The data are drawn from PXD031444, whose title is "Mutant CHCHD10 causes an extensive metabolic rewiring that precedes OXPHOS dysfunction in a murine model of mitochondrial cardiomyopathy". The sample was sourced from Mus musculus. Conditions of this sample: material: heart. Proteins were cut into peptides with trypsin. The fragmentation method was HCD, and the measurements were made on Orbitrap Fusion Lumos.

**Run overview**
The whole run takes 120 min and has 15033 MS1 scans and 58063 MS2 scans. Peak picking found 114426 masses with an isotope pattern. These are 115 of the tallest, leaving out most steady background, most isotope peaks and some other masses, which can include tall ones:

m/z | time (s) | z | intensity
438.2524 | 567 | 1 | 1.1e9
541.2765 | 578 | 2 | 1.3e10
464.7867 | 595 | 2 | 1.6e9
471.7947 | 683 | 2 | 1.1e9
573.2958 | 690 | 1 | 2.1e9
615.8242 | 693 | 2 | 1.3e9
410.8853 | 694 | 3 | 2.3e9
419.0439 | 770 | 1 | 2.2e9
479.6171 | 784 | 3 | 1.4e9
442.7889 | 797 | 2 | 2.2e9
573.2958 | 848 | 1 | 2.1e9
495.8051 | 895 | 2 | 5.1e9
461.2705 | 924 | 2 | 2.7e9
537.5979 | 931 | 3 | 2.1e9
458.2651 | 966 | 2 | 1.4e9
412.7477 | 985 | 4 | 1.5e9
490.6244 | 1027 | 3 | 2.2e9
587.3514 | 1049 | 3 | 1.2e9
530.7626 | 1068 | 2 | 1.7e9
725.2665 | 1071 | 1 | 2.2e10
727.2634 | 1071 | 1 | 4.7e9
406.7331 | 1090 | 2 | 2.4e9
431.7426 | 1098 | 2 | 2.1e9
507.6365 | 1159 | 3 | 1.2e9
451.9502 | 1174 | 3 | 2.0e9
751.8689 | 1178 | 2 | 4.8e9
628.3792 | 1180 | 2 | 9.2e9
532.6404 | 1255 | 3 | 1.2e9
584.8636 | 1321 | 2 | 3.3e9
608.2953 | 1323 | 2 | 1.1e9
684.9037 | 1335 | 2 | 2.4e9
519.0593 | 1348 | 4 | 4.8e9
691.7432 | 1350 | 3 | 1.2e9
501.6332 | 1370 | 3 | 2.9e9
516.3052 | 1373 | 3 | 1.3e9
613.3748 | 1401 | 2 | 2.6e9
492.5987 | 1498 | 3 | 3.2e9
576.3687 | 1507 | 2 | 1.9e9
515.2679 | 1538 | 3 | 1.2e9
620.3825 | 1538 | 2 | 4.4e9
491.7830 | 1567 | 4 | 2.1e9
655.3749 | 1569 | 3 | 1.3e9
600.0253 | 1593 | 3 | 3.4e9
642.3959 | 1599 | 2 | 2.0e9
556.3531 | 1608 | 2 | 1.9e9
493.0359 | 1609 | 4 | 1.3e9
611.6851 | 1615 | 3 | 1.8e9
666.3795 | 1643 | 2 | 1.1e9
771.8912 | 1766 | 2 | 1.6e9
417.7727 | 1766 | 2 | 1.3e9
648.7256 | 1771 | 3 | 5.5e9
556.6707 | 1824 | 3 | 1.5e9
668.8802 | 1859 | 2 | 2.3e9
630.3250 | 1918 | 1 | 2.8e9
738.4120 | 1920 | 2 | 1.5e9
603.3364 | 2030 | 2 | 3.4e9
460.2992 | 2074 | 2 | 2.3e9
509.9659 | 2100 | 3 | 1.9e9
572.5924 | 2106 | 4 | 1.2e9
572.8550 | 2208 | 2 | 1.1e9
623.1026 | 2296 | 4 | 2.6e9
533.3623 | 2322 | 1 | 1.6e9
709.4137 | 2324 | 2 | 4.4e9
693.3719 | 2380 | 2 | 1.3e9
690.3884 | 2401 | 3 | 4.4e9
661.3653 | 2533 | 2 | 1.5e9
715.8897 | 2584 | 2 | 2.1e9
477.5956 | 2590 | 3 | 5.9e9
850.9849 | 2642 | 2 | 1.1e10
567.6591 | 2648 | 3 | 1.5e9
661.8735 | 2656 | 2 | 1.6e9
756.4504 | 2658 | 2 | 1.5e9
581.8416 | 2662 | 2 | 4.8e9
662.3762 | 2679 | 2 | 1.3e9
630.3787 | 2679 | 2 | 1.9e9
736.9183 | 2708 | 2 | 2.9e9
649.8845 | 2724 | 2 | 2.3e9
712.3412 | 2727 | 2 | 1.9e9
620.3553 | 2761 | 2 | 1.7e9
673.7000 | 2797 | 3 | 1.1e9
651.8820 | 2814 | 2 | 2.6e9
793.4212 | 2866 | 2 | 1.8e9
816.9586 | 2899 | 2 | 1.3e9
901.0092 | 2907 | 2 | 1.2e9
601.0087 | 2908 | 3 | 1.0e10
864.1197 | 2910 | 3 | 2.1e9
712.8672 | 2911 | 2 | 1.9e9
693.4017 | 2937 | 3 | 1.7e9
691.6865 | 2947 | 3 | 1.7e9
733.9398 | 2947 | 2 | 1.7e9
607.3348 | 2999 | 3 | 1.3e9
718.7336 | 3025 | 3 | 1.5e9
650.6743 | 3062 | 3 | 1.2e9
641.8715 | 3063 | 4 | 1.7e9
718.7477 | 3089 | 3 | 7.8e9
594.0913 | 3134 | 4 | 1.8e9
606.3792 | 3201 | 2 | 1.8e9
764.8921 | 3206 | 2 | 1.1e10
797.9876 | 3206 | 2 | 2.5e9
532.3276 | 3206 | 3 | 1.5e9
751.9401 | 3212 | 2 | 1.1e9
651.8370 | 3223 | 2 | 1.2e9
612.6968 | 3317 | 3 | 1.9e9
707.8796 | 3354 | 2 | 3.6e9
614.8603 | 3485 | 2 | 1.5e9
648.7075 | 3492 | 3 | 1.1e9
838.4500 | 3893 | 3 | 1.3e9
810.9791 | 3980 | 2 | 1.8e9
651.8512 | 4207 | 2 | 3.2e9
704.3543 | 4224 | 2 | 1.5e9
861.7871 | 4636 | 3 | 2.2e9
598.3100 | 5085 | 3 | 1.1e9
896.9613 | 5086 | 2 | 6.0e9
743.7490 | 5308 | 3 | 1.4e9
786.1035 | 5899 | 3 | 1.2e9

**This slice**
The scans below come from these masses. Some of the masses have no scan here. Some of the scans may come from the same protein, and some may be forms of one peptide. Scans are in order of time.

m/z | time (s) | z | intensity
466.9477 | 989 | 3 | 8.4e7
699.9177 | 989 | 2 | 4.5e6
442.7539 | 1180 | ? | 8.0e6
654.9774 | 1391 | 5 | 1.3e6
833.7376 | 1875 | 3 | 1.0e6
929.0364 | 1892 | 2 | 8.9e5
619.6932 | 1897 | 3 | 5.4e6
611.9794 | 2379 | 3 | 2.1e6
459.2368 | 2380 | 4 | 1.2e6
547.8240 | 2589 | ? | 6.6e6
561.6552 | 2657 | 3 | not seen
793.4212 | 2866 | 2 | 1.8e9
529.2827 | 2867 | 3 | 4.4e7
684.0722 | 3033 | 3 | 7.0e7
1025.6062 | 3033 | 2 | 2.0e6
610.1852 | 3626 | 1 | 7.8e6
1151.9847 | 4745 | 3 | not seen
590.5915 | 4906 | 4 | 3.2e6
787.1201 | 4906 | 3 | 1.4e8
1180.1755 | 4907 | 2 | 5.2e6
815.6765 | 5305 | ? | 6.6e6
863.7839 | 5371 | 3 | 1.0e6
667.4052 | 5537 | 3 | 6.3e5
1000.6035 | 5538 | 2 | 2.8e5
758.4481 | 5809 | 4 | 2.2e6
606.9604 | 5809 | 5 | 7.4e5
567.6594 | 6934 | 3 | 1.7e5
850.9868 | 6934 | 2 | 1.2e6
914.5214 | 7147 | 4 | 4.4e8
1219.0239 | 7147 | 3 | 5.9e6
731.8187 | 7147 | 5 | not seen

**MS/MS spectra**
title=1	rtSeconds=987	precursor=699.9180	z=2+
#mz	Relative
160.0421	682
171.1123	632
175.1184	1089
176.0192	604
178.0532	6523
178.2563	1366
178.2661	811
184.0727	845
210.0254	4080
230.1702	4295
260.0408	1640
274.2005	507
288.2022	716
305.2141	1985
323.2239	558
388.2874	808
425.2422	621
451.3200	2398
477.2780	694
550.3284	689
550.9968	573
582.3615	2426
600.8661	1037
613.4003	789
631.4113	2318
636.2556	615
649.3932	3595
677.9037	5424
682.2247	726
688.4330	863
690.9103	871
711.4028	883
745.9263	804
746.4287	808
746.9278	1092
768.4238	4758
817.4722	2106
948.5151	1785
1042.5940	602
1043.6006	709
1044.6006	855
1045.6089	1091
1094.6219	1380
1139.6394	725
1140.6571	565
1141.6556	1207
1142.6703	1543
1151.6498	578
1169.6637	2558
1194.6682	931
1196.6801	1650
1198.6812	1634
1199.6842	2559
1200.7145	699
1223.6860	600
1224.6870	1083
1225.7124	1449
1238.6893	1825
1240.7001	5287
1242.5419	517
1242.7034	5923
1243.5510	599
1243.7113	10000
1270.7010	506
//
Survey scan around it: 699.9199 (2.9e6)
Annotation: 451.3200 = y1, 582.3615 = y2, 711.4028 = y3, 768.4238 = y4, 600.8661 = y5(2+), 649.3932 = y6(2+), 631.4113 = b3, 688.4330 = b4, 817.4722 = b5, 948.5151 = b6, 613.4003 = b3-18, 171.1123 = a2, 690.9103 = parent-18(2+), 305.2141 = cleaved tag
Candidate: TPK(+304.21)GEMK(+304.21)
Est. probability: 99%
From: Myosin light chain 3 (Myl3, P09542)

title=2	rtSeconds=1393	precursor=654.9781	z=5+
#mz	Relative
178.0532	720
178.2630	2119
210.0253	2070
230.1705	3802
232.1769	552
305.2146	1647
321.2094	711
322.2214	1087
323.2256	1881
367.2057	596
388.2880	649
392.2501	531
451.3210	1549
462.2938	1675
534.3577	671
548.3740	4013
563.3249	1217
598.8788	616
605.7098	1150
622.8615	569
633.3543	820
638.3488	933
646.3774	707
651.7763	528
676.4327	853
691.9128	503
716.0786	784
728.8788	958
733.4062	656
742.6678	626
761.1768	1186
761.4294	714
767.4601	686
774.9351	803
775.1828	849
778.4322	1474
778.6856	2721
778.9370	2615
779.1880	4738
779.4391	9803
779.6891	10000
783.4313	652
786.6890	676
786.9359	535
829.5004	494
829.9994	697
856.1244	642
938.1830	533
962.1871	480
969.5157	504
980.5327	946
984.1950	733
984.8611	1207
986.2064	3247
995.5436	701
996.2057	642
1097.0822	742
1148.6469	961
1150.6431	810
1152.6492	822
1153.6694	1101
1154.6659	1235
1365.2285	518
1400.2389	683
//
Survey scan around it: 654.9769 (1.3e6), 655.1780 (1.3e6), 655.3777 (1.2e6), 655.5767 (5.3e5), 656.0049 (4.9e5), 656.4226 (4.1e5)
Annotation: 451.3210 = y1, 548.3740 = y2, 534.3577 = y4(2+), 598.8788 = y5(2+), 691.9128 = y7(2+), 605.7098 = y8(3+), 716.0786 = y11(3+), 783.4313 = y13(3+), 462.2938 = b3(2+), 563.3249 = b5(2+), 728.8788 = b8(2+), 305.2146 = cleaved tag
Candidate: (+304.21)-K(+304.21)ADSDSEDK(+304.21)GEESK(+304.21)PK(+304.21)
Est. probability: 99%
From: Chromobox protein homolog 1 (Cbx1, P83917)

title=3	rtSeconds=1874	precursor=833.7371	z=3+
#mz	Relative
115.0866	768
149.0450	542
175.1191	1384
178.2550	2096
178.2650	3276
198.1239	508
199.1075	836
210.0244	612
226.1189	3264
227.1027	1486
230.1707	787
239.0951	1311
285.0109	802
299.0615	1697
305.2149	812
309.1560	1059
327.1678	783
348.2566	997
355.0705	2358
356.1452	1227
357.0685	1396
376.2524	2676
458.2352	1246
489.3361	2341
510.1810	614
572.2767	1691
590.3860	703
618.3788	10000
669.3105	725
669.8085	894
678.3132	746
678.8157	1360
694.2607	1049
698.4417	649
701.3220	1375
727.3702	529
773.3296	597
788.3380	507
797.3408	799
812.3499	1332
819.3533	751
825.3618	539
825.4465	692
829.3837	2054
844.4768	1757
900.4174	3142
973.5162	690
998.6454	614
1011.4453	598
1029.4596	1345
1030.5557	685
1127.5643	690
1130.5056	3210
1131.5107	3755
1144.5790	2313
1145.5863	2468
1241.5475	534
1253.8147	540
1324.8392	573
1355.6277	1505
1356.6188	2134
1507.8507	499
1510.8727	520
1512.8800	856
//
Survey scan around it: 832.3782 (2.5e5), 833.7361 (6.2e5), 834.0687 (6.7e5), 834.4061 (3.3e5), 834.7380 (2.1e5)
Annotation: 175.1191 = y1, 458.2352 = y4, 572.2767 = y5, 701.3220 = y6, 829.3837 = y7, 900.4174 = y8, 1029.4596 = y9, 1130.5056 = y10, 1355.6277 = y12, 678.3132 = y12(2+), 376.2524 = b1, 489.3361 = b2, 618.3788 = b3, 844.4768 = b5, 973.5162 = b6, 1144.5790 = b8, 812.3499 = y7-17, 1011.4453 = y9-18, 1241.5475 = y11-17, 669.3105 = y12-18(2+), 1127.5643 = b8-17, 348.2566 = a1, 590.3860 = a3, 198.1239 = int. PQ-28, 199.1075 = int. EP-28, 226.1189 = int. PQ, 227.1027 = int. EP, 309.1560 = int. PQT-18, 327.1678 = int. PQT, 356.1452 = int. EPE, 305.2149 = cleaved tag, 669.8085 = y12-18(2+)+i, 1131.5107 = y10+i, 1145.5863 = b8+i
Candidate: (+304.21)-ALEPEEGNPQTEAQENGPER
Est. probability: 99%
From: 17S U2 SnRNP complex component HTATSF1 (Htatsf1, Q8BGC0)

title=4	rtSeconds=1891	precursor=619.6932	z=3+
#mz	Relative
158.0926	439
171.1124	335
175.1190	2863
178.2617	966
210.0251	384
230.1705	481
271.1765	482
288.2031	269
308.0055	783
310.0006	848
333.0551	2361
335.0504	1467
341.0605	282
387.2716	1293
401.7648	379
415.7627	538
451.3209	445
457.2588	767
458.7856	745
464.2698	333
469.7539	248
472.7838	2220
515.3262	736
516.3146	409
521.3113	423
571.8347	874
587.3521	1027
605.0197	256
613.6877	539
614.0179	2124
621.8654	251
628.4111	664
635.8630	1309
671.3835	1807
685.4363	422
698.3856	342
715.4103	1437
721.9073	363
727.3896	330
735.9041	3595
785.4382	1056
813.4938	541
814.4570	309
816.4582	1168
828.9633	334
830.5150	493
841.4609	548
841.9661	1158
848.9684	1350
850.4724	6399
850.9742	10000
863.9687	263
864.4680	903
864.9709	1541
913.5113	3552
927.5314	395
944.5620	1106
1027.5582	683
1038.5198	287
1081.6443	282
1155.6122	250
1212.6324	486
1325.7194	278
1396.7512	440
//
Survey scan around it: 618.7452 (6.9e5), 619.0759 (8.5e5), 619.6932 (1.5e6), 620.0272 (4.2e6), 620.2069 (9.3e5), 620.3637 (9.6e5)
Annotation: 175.1190 = y1, 288.2031 = y2, 387.2716 = y3, 516.3146 = y4, 587.3521 = y5, 715.4103 = y6, 816.4582 = y7, 913.5113 = y8, 457.2588 = y8(2+), 1027.5582 = y9, 1155.6122 = y10, 1212.6324 = y11, 1325.7194 = y12, 1396.7512 = y13, 830.5150 = b5, 415.7627 = b5(2+), 944.5620 = b6, 472.7838 = b6(2+), 521.3113 = b7(2+), 571.8347 = b8(2+), 635.8630 = b9(2+), 671.3835 = b10(2+), 735.9041 = b11(2+), 785.4382 = b12(2+), 158.0926 = y1-17, 271.1765 = y2-17, 698.3856 = y6-17, 515.3262 = b2-17, 628.4111 = b3-17, 685.4363 = b4-17, 813.4938 = b5-17, 927.5314 = b6-17, 464.2698 = b6-17(2+), 727.3896 = b11-17(2+), 613.6877 = parent-18(3+), 614.0179 = parent-17(3+), 171.1124 = int. LG
Candidate: (+304.21)-RALGQNPTQAEVLR
Est. probability: 99%
From: Myosin light chain 3 (Myl3, P09542)

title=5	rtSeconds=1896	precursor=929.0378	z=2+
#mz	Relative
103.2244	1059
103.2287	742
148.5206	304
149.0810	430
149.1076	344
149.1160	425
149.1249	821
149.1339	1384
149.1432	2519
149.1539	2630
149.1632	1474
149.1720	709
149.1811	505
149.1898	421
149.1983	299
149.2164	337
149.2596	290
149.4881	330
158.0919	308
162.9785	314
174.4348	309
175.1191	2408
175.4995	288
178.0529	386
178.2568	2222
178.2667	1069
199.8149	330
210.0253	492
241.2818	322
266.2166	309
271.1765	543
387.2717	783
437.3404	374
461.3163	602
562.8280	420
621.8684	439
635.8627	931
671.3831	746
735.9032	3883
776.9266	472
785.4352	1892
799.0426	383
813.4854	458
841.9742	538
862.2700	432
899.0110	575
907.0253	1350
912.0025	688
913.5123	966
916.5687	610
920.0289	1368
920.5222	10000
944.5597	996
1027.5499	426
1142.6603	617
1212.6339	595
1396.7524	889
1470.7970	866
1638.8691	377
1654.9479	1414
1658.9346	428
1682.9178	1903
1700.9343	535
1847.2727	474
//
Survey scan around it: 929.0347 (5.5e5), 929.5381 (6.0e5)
The same neutral mass as scan 4, in a different charge state and at about the same time. Recurring here: scan 4's b11(2+), b12(2+), y1, y3, y8, y9, y11 and y13.
Annotation: 175.1191 = y1, 387.2717 = y3, 913.5123 = y8, 1027.5499 = y9, 1212.6339 = y11, 1396.7524 = y13, 461.3163 = b1, 944.5597 = b6, 1142.6603 = b8, 635.8627 = b9(2+), 671.3831 = b10(2+), 1470.7970 = b11, 735.9032 = b11(2+), 785.4352 = b12(2+), 841.9742 = b13(2+), 158.0919 = y1-17, 271.1765 = y2-17, 813.4854 = b5-17, 562.8280 = b8-18(2+), 776.9266 = b12-17(2+), 916.5687 = a6, 920.0289 = parent-18(2+), 920.5222 = parent-17(2+)
Candidate: (+304.21)-RALGQNPTQAEVLR
Est. probability: 99%
From: Myosin light chain 3 (Myl3, P09542)

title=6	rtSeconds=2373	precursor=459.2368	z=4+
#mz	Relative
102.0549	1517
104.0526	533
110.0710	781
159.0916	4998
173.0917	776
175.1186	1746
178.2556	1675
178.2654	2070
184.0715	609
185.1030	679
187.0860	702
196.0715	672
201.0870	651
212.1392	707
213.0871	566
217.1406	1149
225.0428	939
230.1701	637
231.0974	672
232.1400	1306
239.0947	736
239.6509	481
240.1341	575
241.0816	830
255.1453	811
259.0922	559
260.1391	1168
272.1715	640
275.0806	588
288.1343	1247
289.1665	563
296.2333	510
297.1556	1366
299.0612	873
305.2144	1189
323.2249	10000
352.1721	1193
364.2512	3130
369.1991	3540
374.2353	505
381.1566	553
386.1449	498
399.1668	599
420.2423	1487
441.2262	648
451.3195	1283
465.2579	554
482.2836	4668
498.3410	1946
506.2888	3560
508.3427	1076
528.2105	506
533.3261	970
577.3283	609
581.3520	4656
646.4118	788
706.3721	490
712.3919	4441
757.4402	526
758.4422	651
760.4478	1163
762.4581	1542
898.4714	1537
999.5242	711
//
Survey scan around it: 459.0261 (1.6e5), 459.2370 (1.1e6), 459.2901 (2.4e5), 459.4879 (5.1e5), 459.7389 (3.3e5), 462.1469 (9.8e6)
Annotation: 175.1186 = y1, 232.1400 = y2, 369.1991 = y3, 185.1030 = y3(2+), 482.2836 = y4, 581.3520 = y5, 712.3919 = y6, 898.4714 = y7, 999.5242 = y8, 506.2888 = b2, 577.3283 = b3, 706.3721 = b4, 352.1721 = y3-17, 465.2579 = y4-17, 441.2262 = y7-17(2+), 173.0917 = int. AE-28, 201.0870 = int. AE, 213.0871 = int. ET-18, 231.0974 = int. ET, 241.0816 = int. EE-18, 259.0922 = int. EE, 260.1391 = int. TW-28, 288.1343 = int. TW, 102.0549 = E immonium, 104.0526 = M immonium, 110.0710 = H immonium, 159.0916 = W immonium, 305.2144 = cleaved tag
Candidate: (+304.21)-NSAEETWMVIHGR
Est. probability: 99%
From: Cytochrome b5 type B (Cyb5b, Q9CQX2)

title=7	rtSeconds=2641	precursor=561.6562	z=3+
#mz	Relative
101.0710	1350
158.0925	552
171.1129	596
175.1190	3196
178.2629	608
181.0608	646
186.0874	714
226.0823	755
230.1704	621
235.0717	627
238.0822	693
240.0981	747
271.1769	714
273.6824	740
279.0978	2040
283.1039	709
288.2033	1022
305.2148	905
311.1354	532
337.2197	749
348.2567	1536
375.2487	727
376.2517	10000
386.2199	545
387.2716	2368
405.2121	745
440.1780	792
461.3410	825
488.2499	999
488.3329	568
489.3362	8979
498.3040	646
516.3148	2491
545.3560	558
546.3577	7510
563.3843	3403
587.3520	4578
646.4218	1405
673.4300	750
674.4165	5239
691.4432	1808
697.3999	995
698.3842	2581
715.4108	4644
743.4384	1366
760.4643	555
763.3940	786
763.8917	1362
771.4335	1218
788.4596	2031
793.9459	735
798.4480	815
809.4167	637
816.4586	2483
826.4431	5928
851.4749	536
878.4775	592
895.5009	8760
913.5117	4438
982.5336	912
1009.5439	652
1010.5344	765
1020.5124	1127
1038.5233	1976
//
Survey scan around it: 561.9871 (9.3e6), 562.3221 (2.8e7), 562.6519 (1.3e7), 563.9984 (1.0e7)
Compared with scan 4, the neutral mass is about 174.11 Da lighter. Recurring here: scan 4's y1, y2, y3, y4, y5 and y6.
Annotation: 175.1190 = y1, 288.2033 = y2, 387.2716 = y3, 516.3148 = y4, 587.3520 = y5, 715.4108 = y6, 798.4480 = y7, 895.5009 = y8, 1009.5439 = y9, 376.2517 = b1, 489.3362 = b2, 546.3577 = b3, 674.4165 = b4, 788.4596 = b5, 158.0925 = y1-17, 271.1769 = y2-17, 498.3040 = y4-18, 697.3999 = y6-18, 698.3842 = y6-17, 878.4775 = y8-17, 771.4335 = b5-17, 348.2567 = a1, 461.3410 = a2, 646.4218 = a4, 760.4643 = a5, 171.1129 = int. LG, 186.0874 = int. GQ, 101.0710 = Q immonium, 305.2148 = cleaved tag
Candidate: (+304.21)-ALGQNPT(-18.01)QAEVLR
Est. probability: 75%
From: Myosin light chain 3 (Myl3, P09542), if the peptide is right

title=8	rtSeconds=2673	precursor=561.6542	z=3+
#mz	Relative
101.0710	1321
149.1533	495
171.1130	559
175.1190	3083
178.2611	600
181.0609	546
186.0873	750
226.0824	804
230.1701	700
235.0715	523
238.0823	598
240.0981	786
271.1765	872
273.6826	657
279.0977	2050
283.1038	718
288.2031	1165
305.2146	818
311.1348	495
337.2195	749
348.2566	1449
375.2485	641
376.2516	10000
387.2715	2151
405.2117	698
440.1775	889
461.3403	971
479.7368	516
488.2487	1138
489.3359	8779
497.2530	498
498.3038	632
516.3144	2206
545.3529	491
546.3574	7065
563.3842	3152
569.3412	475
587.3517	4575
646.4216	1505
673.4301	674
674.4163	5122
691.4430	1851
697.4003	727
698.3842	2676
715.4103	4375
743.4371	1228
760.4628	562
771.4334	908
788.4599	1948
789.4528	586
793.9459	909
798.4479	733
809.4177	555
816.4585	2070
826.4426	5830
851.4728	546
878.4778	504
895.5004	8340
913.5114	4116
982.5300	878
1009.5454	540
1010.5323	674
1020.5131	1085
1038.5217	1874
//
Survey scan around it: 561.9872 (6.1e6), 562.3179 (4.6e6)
Relative to scan 4, the neutral mass is about 174.12 Da lighter. The peaks in common include that scan's y1, y2, y3, y4, y5 and y6.
Annotation: 175.1190 = y1, 288.2031 = y2, 387.2715 = y3, 516.3144 = y4, 587.3517 = y5, 715.4103 = y6, 798.4479 = y7, 895.5004 = y8, 1009.5454 = y9, 376.2516 = b1, 489.3359 = b2, 546.3574 = b3, 674.4163 = b4, 788.4599 = b5, 271.1765 = y2-17, 498.3038 = y4-18, 569.3412 = y5-18, 697.4003 = y6-18, 698.3842 = y6-17, 878.4778 = y8-17, 771.4334 = b5-17, 348.2566 = a1, 461.3403 = a2, 646.4216 = a4, 760.4628 = a5, 171.1130 = int. LG, 186.0873 = int. GQ, 101.0710 = Q immonium, 305.2146 = cleaved tag
Candidate: (+304.21)-ALGQNPT(-18.01)QAEVLR
Est. probability: 75%
From: Myosin light chain 3 (Myl3, P09542), if the peptide is right

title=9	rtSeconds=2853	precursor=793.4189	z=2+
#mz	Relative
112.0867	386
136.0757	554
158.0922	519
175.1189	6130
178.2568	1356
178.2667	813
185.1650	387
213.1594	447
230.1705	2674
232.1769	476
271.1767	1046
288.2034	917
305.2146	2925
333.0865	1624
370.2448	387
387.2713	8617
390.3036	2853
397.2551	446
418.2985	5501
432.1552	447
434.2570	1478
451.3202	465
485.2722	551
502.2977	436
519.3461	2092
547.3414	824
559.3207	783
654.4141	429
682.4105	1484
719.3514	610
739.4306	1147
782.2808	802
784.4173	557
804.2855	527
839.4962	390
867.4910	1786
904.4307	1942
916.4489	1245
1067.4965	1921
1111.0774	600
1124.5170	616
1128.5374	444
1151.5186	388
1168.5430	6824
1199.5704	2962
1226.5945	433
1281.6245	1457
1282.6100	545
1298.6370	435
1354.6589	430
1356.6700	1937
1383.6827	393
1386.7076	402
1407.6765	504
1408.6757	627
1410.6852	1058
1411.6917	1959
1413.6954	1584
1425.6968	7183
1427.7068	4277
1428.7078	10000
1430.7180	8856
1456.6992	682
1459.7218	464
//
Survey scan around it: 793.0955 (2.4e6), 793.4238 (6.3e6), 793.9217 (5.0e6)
Annotation: 175.1189 = y1, 288.2034 = y2, 387.2713 = y3, 502.2977 = y4, 559.3207 = y5, 719.3514 = y6, 904.4307 = y8, 1067.4965 = y9, 1168.5430 = y10, 418.2985 = b1, 519.3461 = b2, 682.4105 = b3, 739.4306 = b4, 867.4910 = b5, 1199.5704 = b8, 1298.6370 = b9, 158.0922 = y1-17, 271.1767 = y2-17, 370.2448 = y3-17, 485.2722 = y4-17, 1151.5186 = y10-17, 390.3036 = a1, 654.4141 = a3, 839.4962 = a5, 784.4173 = parent-18(2+), 185.1650 = int. VL-28, 213.1594 = int. VL, 333.0865 = int. C(+57.02)GD, 432.1552 = int. C(+57.02)GDV, 112.0867 = R-17 immonium, 136.0757 = Y immonium, 305.2146 = cleaved tag
Candidate: (+304.21)-ITYGQC(+57.02)GDVLR
Est. probability: 99%
From: Myosin light chain 3 (Myl3, P09542) (or a close relative)

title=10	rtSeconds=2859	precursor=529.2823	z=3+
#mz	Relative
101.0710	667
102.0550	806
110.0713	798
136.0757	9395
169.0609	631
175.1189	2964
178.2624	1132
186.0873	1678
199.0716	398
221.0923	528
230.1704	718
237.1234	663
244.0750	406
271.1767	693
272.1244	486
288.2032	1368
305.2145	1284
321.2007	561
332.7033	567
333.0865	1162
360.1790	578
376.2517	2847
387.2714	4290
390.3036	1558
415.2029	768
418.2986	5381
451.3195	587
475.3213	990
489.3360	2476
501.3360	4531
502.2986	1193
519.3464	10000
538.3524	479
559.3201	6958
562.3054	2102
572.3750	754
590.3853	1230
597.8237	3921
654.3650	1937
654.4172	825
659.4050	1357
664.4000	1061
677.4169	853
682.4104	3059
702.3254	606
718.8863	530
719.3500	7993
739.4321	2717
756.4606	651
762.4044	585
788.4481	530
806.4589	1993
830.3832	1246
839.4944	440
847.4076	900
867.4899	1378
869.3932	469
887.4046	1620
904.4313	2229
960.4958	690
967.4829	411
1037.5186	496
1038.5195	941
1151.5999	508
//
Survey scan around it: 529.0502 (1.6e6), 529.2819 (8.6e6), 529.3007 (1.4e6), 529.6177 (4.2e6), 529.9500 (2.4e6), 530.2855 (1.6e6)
Same neutral mass as scan 9, at another charge and at about the same time. Recurring here: that scan's b5, y1, y2, y3, y4, y5, y6 and y8.
Annotation: 175.1189 = y1, 288.2032 = y2, 387.2714 = y3, 502.2986 = y4, 559.3201 = y5, 719.3500 = y6, 360.1790 = y6(2+), 847.4076 = y7, 904.4313 = y8, 418.2986 = b1, 519.3464 = b2, 682.4104 = b3, 739.4321 = b4, 867.4899 = b5, 271.1767 = y2-17, 702.3254 = y6-17, 830.3832 = y7-17, 415.2029 = y7-18(2+), 887.4046 = y8-17, 501.3360 = b2-18, 664.4000 = b3-18, 390.3036 = a1, 654.4172 = a3, 839.4944 = a5, 186.0873 = int. GQ, 221.0923 = int. YG, 272.1244 = int. GDV, 333.0865 = int. C(+57.02)GD, 101.0710 = Q immonium, 136.0757 = Y immonium, 305.2145 = cleaved tag
Candidate: (+304.21)-ITYGQC(+57.02)GDVLR
Est. probability: 99%
From: Myosin light chain 3 (Myl3, P09542) (or a close relative)

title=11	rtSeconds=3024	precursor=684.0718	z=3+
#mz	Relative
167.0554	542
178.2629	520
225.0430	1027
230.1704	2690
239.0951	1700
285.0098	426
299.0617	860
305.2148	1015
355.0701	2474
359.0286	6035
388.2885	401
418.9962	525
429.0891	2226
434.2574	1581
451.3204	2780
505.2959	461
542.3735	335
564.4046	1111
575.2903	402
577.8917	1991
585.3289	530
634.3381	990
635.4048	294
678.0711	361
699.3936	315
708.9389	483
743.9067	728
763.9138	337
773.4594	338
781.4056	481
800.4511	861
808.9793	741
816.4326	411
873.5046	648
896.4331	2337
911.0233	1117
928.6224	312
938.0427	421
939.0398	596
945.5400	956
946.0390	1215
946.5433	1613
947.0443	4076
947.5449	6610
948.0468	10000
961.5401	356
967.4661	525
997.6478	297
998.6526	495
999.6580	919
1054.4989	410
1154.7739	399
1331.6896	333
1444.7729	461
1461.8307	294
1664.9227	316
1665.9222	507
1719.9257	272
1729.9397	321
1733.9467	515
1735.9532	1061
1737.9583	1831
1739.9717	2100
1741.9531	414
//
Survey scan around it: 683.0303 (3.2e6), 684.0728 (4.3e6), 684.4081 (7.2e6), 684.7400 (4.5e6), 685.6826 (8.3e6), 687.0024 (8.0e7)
Annotation: 451.3204 = y1, 564.4046 = y2, 542.3735 = y4(2+), 1154.7739 = y5, 577.8917 = y5(2+), 635.4048 = y6(2+), 708.9389 = y7(2+), 773.4594 = y8(2+), 808.9793 = y9(2+), 434.2574 = b1, 505.2959 = b2, 634.3381 = b3, 781.4056 = b4, 896.4331 = b5, 967.4661 = b6, 1054.4989 = b7, 743.9067 = b8(2+), 800.4511 = b9(2+), 678.0711 = parent-18(3+), 305.2148 = cleaved tag
Candidate: (+304.21)-EAEFDASK(+304.21)IK(+304.21)
Est. probability: 99%
From: Myosin light chain 3 (Myl3, P09542)

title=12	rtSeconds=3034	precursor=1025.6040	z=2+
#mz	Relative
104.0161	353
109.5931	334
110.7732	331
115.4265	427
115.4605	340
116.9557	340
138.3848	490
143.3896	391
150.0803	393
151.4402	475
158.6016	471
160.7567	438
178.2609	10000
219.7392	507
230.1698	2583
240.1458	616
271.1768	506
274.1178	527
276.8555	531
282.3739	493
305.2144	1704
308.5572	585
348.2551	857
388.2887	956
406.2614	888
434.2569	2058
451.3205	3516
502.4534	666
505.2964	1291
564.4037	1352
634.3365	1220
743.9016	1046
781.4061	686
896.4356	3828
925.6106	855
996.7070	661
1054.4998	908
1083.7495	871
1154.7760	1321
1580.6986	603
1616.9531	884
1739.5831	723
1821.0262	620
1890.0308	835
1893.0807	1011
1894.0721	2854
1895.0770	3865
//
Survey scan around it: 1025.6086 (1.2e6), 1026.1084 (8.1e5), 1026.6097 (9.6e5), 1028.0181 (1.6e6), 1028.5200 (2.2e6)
The same neutral mass as scan 11, at another charge and at about the same time. The peaks in common include that scan's b3, b4, b5, b7, b8(2+), y1, y2 and y5.
Annotation: 451.3205 = y1, 564.4037 = y2, 996.7070 = y3, 1154.7760 = y5, 1616.9531 = y9, 434.2569 = b1, 505.2964 = b2, 634.3365 = b3, 781.4061 = b4, 896.4356 = b5, 1054.4998 = b7, 743.9016 = b8(2+), 406.2614 = a1, 305.2144 = cleaved tag
Candidate: (+304.21)-EAEFDASK(+304.21)IK(+304.21)
Est. probability: 99%
From: Myosin light chain 3 (Myl3, P09542)

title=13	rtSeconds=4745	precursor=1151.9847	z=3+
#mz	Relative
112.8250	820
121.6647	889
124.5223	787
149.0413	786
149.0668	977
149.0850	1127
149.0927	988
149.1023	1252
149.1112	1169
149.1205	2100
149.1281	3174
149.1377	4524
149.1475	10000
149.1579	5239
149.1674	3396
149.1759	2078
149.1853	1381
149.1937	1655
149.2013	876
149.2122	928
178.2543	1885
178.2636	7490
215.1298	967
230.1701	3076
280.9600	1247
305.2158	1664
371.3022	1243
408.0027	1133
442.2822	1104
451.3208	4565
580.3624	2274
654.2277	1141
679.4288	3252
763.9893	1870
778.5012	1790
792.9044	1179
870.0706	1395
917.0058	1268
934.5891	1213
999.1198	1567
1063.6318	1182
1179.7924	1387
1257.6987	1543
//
Annotation: 451.3208 = y1, 580.3624 = y2, 679.4288 = y3, 778.5012 = y4, 763.9893 = b5(2+), 870.0706 = b7(2+), 934.5891 = b8(2+), 999.1198 = b9(2+), 1063.6318 = b10(2+), 305.2158 = cleaved tag
Candidate: (+304.21)-K(+304.21)K(+304.21)VEEVLEEEEEEYVVEK(+304.21)
Est. probability: 99%
From: Chromobox protein homolog 1 (Cbx1, P83917)

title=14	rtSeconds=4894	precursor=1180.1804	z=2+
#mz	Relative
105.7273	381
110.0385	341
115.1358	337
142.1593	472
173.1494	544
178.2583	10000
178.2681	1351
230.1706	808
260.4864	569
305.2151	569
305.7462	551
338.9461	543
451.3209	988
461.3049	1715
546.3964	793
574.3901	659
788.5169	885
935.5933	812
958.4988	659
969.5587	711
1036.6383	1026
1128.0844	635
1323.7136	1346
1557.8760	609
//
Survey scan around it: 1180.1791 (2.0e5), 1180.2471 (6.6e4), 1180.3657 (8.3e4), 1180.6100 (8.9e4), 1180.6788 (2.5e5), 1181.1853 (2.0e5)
Annotation: 451.3209 = y1, 969.5587 = y5, 1323.7136 = y8, 546.3964 = b2, 788.5169 = b4, 935.5933 = b5, 1036.6383 = b6, 305.2151 = cleaved tag
Candidate: IK(+304.21)IEFTPEQIEEFK(+304.21)
Est. probability: 90%
From: Myosin light chain 3 (Myl3, P09542)

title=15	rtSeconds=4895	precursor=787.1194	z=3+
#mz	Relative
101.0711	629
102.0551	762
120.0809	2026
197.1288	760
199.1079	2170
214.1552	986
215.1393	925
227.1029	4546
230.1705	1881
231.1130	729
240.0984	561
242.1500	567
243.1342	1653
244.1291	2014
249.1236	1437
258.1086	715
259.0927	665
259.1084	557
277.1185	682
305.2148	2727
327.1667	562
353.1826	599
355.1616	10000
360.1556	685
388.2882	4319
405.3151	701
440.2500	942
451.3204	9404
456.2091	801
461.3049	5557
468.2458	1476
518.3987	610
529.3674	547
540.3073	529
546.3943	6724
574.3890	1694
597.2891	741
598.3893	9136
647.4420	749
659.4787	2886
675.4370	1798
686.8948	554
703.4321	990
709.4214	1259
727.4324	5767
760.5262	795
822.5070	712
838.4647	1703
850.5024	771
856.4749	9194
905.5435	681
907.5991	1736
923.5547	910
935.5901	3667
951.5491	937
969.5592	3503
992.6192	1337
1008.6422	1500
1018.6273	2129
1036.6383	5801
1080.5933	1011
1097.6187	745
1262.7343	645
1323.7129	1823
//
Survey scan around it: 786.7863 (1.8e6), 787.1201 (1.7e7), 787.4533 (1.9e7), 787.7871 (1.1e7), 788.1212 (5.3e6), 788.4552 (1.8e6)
The same neutral mass as scan 14, at another charge and at about the same time. Recurring here: scan 14's b2, b5, b6, y1, y5 and y8.
Annotation: 451.3204 = y1, 598.3893 = y2, 727.4324 = y3, 856.4749 = y4, 969.5592 = y5, 1097.6187 = y6, 1323.7129 = y8, 546.3943 = b2, 659.4787 = b3, 935.5901 = b5, 1036.6383 = b6, 1262.7343 = b8, 709.4214 = y3-18, 838.4647 = y4-18, 951.5491 = y5-18, 1080.5933 = y6-17, 540.3073 = y6-18(2+), 529.3674 = b2-17, 1018.6273 = b6-18, 686.8948 = b9-18(2+), 518.3987 = a2, 907.5991 = a5, 1008.6422 = a6, 199.1079 = int. TP, 214.1552 = int. QI-28, 215.1393 = int. IE-28, 227.1029 = int. PE, 231.1130 = int. FT-18, 240.0984 = int. EQ-18, 242.1500 = int. QI, 243.1342 = int. IE, 249.1236 = int. FT, 258.1086 = int. EQ, 259.0927 = int. EE, 259.1084 = int. EF-18, 277.1185 = int. EF, 355.1616 = int. PEQ, 456.2091 = int. TPEQ, 468.2458 = int. PEQI, 597.2891 = int. PEQIE, 675.4370 = int. K(+304.21)IE, 822.5070 = int. K(+304.21)IEF, 101.0711 = Q immonium, 102.0551 = E immonium, 120.0809 = F immonium, 305.2148 = cleaved tag
Candidate: IK(+304.21)IEFTPEQIEEFK(+304.21)
Est. probability: 99%
From: Myosin light chain 3 (Myl3, P09542)

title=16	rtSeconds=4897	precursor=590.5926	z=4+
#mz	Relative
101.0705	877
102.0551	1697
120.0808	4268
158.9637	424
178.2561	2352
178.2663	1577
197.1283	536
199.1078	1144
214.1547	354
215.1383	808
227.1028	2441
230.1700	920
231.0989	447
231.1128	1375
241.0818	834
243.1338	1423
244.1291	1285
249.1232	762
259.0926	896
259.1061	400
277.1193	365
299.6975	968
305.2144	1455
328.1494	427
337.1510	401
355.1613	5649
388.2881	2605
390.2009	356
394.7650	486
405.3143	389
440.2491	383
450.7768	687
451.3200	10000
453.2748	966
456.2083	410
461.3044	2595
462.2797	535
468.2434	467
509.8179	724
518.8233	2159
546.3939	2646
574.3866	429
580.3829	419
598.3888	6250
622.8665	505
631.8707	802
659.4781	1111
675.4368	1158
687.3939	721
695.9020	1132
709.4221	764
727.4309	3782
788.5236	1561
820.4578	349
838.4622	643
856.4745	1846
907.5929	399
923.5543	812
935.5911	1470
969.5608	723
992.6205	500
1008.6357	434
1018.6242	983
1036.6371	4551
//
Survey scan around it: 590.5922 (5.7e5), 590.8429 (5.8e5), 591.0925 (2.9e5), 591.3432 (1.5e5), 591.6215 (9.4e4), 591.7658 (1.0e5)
Same neutral mass as scan 15, at another charge and at about the same time. The peaks in common include scan 15's b3, b5, b6, y1, y2, y3, y4 and y5.
Annotation: 451.3200 = y1, 598.3888 = y2, 299.6975 = y2(2+), 727.4309 = y3, 856.4745 = y4, 969.5608 = y5, 546.3939 = b2, 659.4781 = b3, 788.5236 = b4, 394.7650 = b4(2+), 935.5911 = b5, 1036.6371 = b6, 518.8233 = b6(2+), 631.8707 = b8(2+), 695.9020 = b9(2+), 580.3829 = y2-18, 709.4221 = y3-18, 838.4622 = y4-18, 1018.6242 = b6-18, 509.8179 = b6-18(2+), 622.8665 = b8-18(2+), 907.5929 = a5, 1008.6357 = a6, 199.1078 = int. TP, 215.1383 = int. IE-28, 227.1028 = int. PE, 231.0989 = int. EE-28, 231.1128 = int. FT-18, 241.0818 = int. EE-18, 243.1338 = int. IE, 249.1232 = int. FT, 259.0926 = int. EE, 259.1061 = int. EF-18, 277.1193 = int. EF, 328.1494 = int. TPE, 337.1510 = int. PEQ-18, 355.1613 = int. PEQ, 390.2009 = int. IEF, 456.2083 = int. TPEQ, 468.2434 = int. PEQI, 675.4368 = int. K(+304.21)IE, 101.0705 = Q immonium, 102.0551 = E immonium, 120.0808 = F immonium, 305.2144 = cleaved tag
Candidate: IK(+304.21)IEFTPEQIEEFK(+304.21)
Est. probability: 99%
From: Myosin light chain 3 (Myl3, P09542)

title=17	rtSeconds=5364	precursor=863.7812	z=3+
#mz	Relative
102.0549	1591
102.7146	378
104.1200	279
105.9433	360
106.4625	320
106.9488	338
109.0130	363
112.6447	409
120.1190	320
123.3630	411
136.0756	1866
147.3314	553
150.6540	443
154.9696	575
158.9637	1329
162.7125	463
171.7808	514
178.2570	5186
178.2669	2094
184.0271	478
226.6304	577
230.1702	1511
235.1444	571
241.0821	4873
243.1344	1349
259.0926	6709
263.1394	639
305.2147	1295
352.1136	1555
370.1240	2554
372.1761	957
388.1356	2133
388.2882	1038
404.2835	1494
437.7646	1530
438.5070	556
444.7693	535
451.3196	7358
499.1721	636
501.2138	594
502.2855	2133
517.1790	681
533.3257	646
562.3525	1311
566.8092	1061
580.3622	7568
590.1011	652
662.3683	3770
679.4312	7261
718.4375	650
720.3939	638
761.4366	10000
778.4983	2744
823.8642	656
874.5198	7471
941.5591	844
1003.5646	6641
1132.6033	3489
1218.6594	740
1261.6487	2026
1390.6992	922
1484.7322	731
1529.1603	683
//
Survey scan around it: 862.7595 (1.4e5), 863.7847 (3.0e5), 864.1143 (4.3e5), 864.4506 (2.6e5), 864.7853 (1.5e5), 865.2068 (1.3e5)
Relative to scan 13, the neutral mass is about 864.61 Da lighter. Shared peaks include that scan's y1, y2, y3 and y4.
Annotation: 451.3196 = y1, 580.3622 = y2, 679.4312 = y3, 778.4983 = y4, 941.5591 = y5, 404.2835 = b1, 533.3257 = b2, 662.3683 = b3, 761.4366 = b4, 874.5198 = b5, 1003.5646 = b6, 1132.6033 = b7, 1261.6487 = b8, 1390.6992 = b9, 562.3525 = y2-18, 235.1444 = int. YV-28, 241.0821 = int. EE-18, 243.1344 = int. LE, 259.0926 = int. EE, 263.1394 = int. YV, 370.1240 = int. EEE-18, 372.1761 = int. LEE, 388.1356 = int. EEE, 517.1790 = int. EEEE, 102.0549 = E immonium, 136.0756 = Y immonium, 305.2147 = cleaved tag
Candidate: (+304.21)-VEEVLEEEEEEYVVEK(+304.21)
Est. probability: 99%
From: Chromobox protein homolog 1 (Cbx1, P83917)

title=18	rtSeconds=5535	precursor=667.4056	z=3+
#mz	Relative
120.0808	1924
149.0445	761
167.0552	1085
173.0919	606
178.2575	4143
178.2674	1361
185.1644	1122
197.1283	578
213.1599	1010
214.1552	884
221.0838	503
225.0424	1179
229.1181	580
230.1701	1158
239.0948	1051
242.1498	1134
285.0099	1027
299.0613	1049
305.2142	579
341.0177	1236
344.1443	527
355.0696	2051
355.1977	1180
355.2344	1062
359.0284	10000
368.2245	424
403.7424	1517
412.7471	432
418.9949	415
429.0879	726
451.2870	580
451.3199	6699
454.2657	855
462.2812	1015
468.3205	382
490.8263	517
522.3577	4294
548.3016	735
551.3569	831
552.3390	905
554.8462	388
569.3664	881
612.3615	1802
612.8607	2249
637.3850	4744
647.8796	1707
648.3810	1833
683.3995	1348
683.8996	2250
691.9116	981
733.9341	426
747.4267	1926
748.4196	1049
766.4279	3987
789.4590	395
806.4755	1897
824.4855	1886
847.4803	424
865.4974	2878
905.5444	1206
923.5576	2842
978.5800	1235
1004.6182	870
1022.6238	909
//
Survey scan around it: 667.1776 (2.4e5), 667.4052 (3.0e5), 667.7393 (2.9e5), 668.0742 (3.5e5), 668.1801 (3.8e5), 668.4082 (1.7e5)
Annotation: 451.3199 = y1, 522.3577 = y2, 637.3850 = y3, 766.4279 = y4, 865.4974 = y5, 978.5800 = y6, 242.1498 = b2, 355.2344 = b3, 468.3205 = b4, 569.3664 = b5, 824.4855 = b8, 923.5576 = b9, 1022.6238 = b10, 748.4196 = y4-18, 847.4803 = y5-18, 451.2870 = b4-17, 551.3569 = b5-18, 552.3390 = b5-17, 806.4755 = b8-18, 905.5444 = b9-18, 1004.6182 = b10-18, 214.1552 = a2, 185.1644 = int. VI-28, 213.1599 = int. VI, 229.1181 = int. VE, 344.1443 = int. VED, 355.1977 = int. PSAV, 454.2657 = int. PSAVV, 305.2142 = cleaved tag
Candidate: QLLLTPSAVVIVEDAK(+304.21)
Est. probability: 99%
From: Unconventional myosin-Ic (Myo1c, Q9WTI7)

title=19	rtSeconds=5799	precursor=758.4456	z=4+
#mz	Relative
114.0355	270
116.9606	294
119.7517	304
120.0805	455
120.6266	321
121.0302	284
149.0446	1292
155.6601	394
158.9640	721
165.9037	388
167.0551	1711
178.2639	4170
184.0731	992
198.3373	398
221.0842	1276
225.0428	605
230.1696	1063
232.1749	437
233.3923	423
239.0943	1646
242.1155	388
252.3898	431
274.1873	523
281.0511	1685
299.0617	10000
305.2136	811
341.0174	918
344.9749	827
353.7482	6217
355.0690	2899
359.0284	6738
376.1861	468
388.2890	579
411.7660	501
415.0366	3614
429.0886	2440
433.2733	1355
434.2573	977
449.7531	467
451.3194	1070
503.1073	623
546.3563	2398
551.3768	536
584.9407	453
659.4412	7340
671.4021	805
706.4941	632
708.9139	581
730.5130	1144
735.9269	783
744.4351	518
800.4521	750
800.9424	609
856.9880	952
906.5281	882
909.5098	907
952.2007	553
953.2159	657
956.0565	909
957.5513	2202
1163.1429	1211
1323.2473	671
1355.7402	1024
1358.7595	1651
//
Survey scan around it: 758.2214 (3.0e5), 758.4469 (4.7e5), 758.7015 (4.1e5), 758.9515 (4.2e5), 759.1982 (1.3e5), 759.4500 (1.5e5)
Annotation: 451.3194 = y1, 706.4941 = y3, 353.7482 = y3(2+), 434.2573 = b1, 909.5098 = b5, 671.4021 = b6(2+), 735.9269 = b7(2+), 800.4521 = b8(2+), 856.9880 = b9(2+), 906.5281 = b10(2+), 956.0565 = b11(2+), 1163.1429 = b15(2+), 120.0805 = F immonium, 305.2136 = cleaved tag
Candidate: (+304.21)-ESQFLK(+304.21)EELVVAVEDVRK(+304.21)
Est. probability: 99%
From: Catenin alpha-1 (Ctnna1, P26231)

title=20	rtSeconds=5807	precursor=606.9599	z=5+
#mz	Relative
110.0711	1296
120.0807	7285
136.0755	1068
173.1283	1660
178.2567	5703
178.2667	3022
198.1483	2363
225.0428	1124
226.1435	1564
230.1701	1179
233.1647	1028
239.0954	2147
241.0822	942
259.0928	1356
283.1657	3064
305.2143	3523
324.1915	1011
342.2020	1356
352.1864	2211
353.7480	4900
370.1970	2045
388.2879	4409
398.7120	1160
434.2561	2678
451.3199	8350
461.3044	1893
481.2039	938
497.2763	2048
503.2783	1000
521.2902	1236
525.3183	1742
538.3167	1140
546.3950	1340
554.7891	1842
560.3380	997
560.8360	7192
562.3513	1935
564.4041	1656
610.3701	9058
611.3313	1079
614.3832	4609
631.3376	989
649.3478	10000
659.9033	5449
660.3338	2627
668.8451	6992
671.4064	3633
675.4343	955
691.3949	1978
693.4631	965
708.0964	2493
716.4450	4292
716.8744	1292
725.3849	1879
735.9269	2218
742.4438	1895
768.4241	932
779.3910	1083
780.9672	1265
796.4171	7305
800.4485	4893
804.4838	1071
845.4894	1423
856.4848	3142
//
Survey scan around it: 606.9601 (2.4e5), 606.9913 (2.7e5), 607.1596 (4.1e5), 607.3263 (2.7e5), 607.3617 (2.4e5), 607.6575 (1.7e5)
The same neutral mass as scan 19, at another charge and at about the same time. Recurring here: that scan's b1, b6(2+), b7(2+), b8(2+), y1 and y3(2+).
Annotation: 451.3199 = y1, 353.7480 = y3(2+), 525.3183 = y6(2+), 560.8360 = y7(2+), 610.3701 = y8(2+), 659.9033 = y9(2+), 716.4450 = y10(2+), 780.9672 = y11(2+), 845.4894 = y12(2+), 708.0964 = y13(3+), 434.2561 = b1, 521.2902 = b2, 649.3478 = b3, 796.4171 = b4, 671.4064 = b6(2+), 735.9269 = b7(2+), 800.4485 = b8(2+), 804.4838 = y4-17, 503.2783 = b2-18, 631.3376 = b3-18, 779.3910 = b4-17, 768.4241 = a4, 241.0822 = int. EE-18, 259.0928 = int. EE, 324.1915 = int. ELV-18, 342.2020 = int. ELV, 546.3950 = int. LK(+304.21), 562.3513 = int. K(+304.21)E, 675.4343 = int. LK(+304.21)E, 691.3949 = int. K(+304.21)EE, 693.4631 = int. FLK(+304.21), 120.0807 = F immonium, 305.2143 = cleaved tag
Candidate: (+304.21)-ESQFLK(+304.21)EELVVAVEDVRK(+304.21)
Est. probability: 99%
From: Catenin alpha-1 (Ctnna1, P26231)

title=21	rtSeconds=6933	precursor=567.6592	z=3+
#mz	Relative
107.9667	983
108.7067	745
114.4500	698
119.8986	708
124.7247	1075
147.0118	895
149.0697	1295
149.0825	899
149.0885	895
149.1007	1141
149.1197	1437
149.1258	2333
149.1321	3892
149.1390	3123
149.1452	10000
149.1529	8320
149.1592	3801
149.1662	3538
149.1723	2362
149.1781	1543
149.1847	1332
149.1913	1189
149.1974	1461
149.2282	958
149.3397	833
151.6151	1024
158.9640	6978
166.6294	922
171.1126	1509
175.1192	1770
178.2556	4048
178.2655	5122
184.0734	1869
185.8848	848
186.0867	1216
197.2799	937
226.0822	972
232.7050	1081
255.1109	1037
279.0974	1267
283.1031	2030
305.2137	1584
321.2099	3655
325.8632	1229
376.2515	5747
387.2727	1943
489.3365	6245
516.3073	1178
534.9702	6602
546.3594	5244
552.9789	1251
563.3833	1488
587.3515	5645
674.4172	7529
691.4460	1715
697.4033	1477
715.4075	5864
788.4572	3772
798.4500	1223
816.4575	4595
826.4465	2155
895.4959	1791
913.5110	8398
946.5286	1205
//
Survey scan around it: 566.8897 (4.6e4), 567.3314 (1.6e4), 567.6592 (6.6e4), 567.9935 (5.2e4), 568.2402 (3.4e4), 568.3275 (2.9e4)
Compared with scan 4, the neutral mass is about 156.10 Da lighter. Shared peaks include that scan's y1, y3, y5, y6, y7 and y8. Shifted by that mass: that scan's b5 to 674.4172 (b4 here), b6 to 788.4572 (b5 here).
Annotation: 175.1192 = y1, 387.2727 = y3, 587.3515 = y5, 715.4075 = y6, 816.4575 = y7, 913.5110 = y8, 376.2515 = b1, 489.3365 = b2, 546.3594 = b3, 674.4172 = b4, 788.4572 = b5, 697.4033 = y6-18, 798.4500 = y7-18, 895.4959 = y8-18, 305.2137 = cleaved tag
Candidate: (+304.21)-ALGQNPTQAEVLR
Est. probability: 99%
From: Myosin light chain 3 (Myl3, P09542)

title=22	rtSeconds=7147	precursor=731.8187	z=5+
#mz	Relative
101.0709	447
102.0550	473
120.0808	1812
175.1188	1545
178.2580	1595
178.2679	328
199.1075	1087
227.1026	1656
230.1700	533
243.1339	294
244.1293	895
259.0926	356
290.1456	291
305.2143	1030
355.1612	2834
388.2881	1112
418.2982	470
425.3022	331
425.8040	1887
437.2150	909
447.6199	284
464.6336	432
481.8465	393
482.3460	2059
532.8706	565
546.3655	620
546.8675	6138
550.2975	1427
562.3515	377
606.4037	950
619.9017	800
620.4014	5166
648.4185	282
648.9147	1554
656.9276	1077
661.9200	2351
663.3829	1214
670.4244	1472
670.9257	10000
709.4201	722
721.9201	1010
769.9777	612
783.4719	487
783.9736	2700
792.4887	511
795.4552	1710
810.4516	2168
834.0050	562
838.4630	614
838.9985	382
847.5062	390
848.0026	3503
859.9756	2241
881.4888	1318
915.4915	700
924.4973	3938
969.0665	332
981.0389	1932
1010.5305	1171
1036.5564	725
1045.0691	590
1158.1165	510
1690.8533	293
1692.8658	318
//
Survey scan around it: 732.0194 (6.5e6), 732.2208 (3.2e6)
Annotation: 175.1188 = y1, 290.1456 = y2, 437.2150 = y3, 550.2975 = y4, 663.3829 = y5, 810.4516 = y6, 881.4888 = y7, 1010.5305 = y8, 721.9201 = y9(2+), 795.4552 = y10(2+), 859.9756 = y11(2+), 924.4973 = y12(2+), 981.0389 = y13(2+), 1045.0691 = y14(2+), 1158.1165 = y16(2+), 418.2982 = b1, 425.8040 = b2(2+), 482.3460 = b3(2+), 546.8675 = b4(2+), 620.4014 = b5(2+), 670.9257 = b6(2+), 783.9736 = b8(2+), 848.0026 = b9(2+), 969.0665 = b11(2+), 915.4915 = y12-18(2+), 1036.5564 = y14-17(2+), 661.9200 = b6-18(2+), 838.9985 = b9-18(2+), 199.1075 = int. TP, 227.1026 = int. PE, 243.1339 = int. IE, 259.0926 = int. EE, 355.1612 = int. PEQ, 562.3515 = int. K(+304.21)E, 709.4201 = int. EFK(+304.21), 838.4630 = int. EEFK(+304.21), 101.0709 = Q immonium, 102.0550 = E immonium, 120.0808 = F immonium, 305.2143 = cleaved tag
Candidate: (+304.21)-IK(+304.21)IEFTPEQIEEFK(+304.21)EAFLLFDR
Est. probability: 99%
From: Myosin light chain 3 (Myl3, P09542)

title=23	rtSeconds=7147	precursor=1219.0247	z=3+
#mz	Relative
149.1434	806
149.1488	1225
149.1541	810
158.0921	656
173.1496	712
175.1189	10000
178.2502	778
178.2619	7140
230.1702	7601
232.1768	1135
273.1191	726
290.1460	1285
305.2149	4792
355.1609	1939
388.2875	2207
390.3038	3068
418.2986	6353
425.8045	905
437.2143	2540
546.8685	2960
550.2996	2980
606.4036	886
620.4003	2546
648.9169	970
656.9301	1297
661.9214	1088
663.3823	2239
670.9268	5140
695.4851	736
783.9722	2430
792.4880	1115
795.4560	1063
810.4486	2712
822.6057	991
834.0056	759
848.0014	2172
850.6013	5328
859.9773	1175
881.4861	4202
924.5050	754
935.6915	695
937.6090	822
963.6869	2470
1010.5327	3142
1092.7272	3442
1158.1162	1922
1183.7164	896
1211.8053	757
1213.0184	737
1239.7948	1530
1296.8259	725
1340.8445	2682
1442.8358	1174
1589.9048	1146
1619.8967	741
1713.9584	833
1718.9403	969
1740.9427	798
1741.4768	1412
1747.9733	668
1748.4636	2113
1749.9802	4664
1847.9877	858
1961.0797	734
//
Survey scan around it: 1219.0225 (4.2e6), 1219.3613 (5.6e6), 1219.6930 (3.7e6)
The same neutral mass as scan 22, at another charge and at about the same time. Shared peaks include that scan's y5, y6, y7, y8, y10(2+), y11(2+), y12(2+) and y16(2+).
Annotation: 175.1189 = y1, 290.1460 = y2, 437.2143 = y3, 550.2996 = y4, 663.3823 = y5, 810.4486 = y6, 881.4861 = y7, 1010.5327 = y8, 1442.8358 = y9, 1589.9048 = y10, 795.4560 = y10(2+), 1718.9403 = y11, 859.9773 = y11(2+), 1847.9877 = y12, 924.5050 = y12(2+), 1961.0797 = y13, 1158.1162 = y16(2+), 418.2986 = b1, 850.6013 = b2, 425.8045 = b2(2+), 963.6869 = b3, 1092.7272 = b4, 546.8685 = b4(2+), 1239.7948 = b5, 620.4003 = b5(2+), 1340.8445 = b6, 670.9268 = b6(2+), 783.9722 = b8(2+), 848.0014 = b9(2+), 158.0921 = y1-17, 273.1191 = y2-17, 661.9214 = b6-18(2+), 390.3038 = a1, 822.6057 = a2, 935.6915 = a3, 1211.8053 = a5, 1213.0184 = parent-18(3+), 355.1609 = int. PEQ, 305.2149 = cleaved tag
Candidate: (+304.21)-IK(+304.21)IEFTPEQIEEFK(+304.21)EAFLLFDR
Est. probability: 99%
From: Myosin light chain 3 (Myl3, P09542)

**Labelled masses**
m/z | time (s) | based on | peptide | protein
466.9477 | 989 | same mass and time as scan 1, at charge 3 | TPK(+304.21)GEMK(+304.21) | Myl3
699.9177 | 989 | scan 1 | TPK(+304.21)GEMK(+304.21) | Myl3
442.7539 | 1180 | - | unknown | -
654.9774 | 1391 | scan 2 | (+304.21)-K(+304.21)ADSDSEDK(+304.21)GEESK(+304.21)PK(+304.21) | Cbx1
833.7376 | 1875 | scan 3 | (+304.21)-ALEPEEGNPQTEAQENGPER | Htatsf1
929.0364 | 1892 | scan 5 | (+304.21)-RALGQNPTQAEVLR | Myl3
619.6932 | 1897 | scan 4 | (+304.21)-RALGQNPTQAEVLR | Myl3
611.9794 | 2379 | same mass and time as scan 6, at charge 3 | (+304.21)-NSAEETWMVIHGR | Cyb5b
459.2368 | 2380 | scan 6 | (+304.21)-NSAEETWMVIHGR | Cyb5b
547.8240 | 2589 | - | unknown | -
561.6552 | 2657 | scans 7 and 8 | (+304.21)-ALGQNPT(-18.01)QAEVLR (uncertain) | Myl3, if the peptide is right
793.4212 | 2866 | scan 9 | (+304.21)-ITYGQC(+57.02)GDVLR | Myl3 (or a close relative)
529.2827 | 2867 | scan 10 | (+304.21)-ITYGQC(+57.02)GDVLR | Myl3 (or a close relative)
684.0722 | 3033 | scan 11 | (+304.21)-EAEFDASK(+304.21)IK(+304.21) | Myl3
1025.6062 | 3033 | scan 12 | (+304.21)-EAEFDASK(+304.21)IK(+304.21) | Myl3
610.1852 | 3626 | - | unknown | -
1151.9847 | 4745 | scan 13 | (+304.21)-K(+304.21)K(+304.21)VEEVLEEEEEEYVVEK(+304.21) | Cbx1
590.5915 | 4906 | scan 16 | IK(+304.21)IEFTPEQIEEFK(+304.21) | Myl3
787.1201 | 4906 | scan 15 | IK(+304.21)IEFTPEQIEEFK(+304.21) | Myl3
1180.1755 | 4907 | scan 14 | IK(+304.21)IEFTPEQIEEFK(+304.21) | Myl3
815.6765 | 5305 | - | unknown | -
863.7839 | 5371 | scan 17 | (+304.21)-VEEVLEEEEEEYVVEK(+304.21) | Cbx1
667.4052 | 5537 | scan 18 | QLLLTPSAVVIVEDAK(+304.21) | Myo1c
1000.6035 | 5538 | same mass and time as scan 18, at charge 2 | QLLLTPSAVVIVEDAK(+304.21) | Myo1c
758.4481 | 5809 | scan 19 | (+304.21)-ESQFLK(+304.21)EELVVAVEDVRK(+304.21) | Ctnna1
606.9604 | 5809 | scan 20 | (+304.21)-ESQFLK(+304.21)EELVVAVEDVRK(+304.21) | Ctnna1
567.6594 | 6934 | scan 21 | (+304.21)-ALGQNPTQAEVLR | Myl3
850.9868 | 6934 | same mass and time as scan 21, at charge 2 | (+304.21)-ALGQNPTQAEVLR | Myl3
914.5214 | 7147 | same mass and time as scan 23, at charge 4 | (+304.21)-IK(+304.21)IEFTPEQIEEFK(+304.21)EAFLLFDR | Myl3
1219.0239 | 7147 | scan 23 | (+304.21)-IK(+304.21)IEFTPEQIEEFK(+304.21)EAFLLFDR | Myl3
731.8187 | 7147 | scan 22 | (+304.21)-IK(+304.21)IEFTPEQIEEFK(+304.21)EAFLLFDR | Myl3

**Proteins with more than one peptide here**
- Scans 1, 4, 5, 9, 10, 11, 12, 14, 15, 16, 21, 22 and 23: 7 peptides of Myosin light chain 3 (Myl3, P09542). These scans cover residues 43-103 of its 204 residues. 1 of the peptides could also come from a close relative. Scans 7 and 8 may belong here too.
- Scans 2, 13 and 17: 3 peptides of Chromobox protein homolog 1 (Cbx1, P83917). These scans cover residues 8-25 and 86-101 of its 185 residues.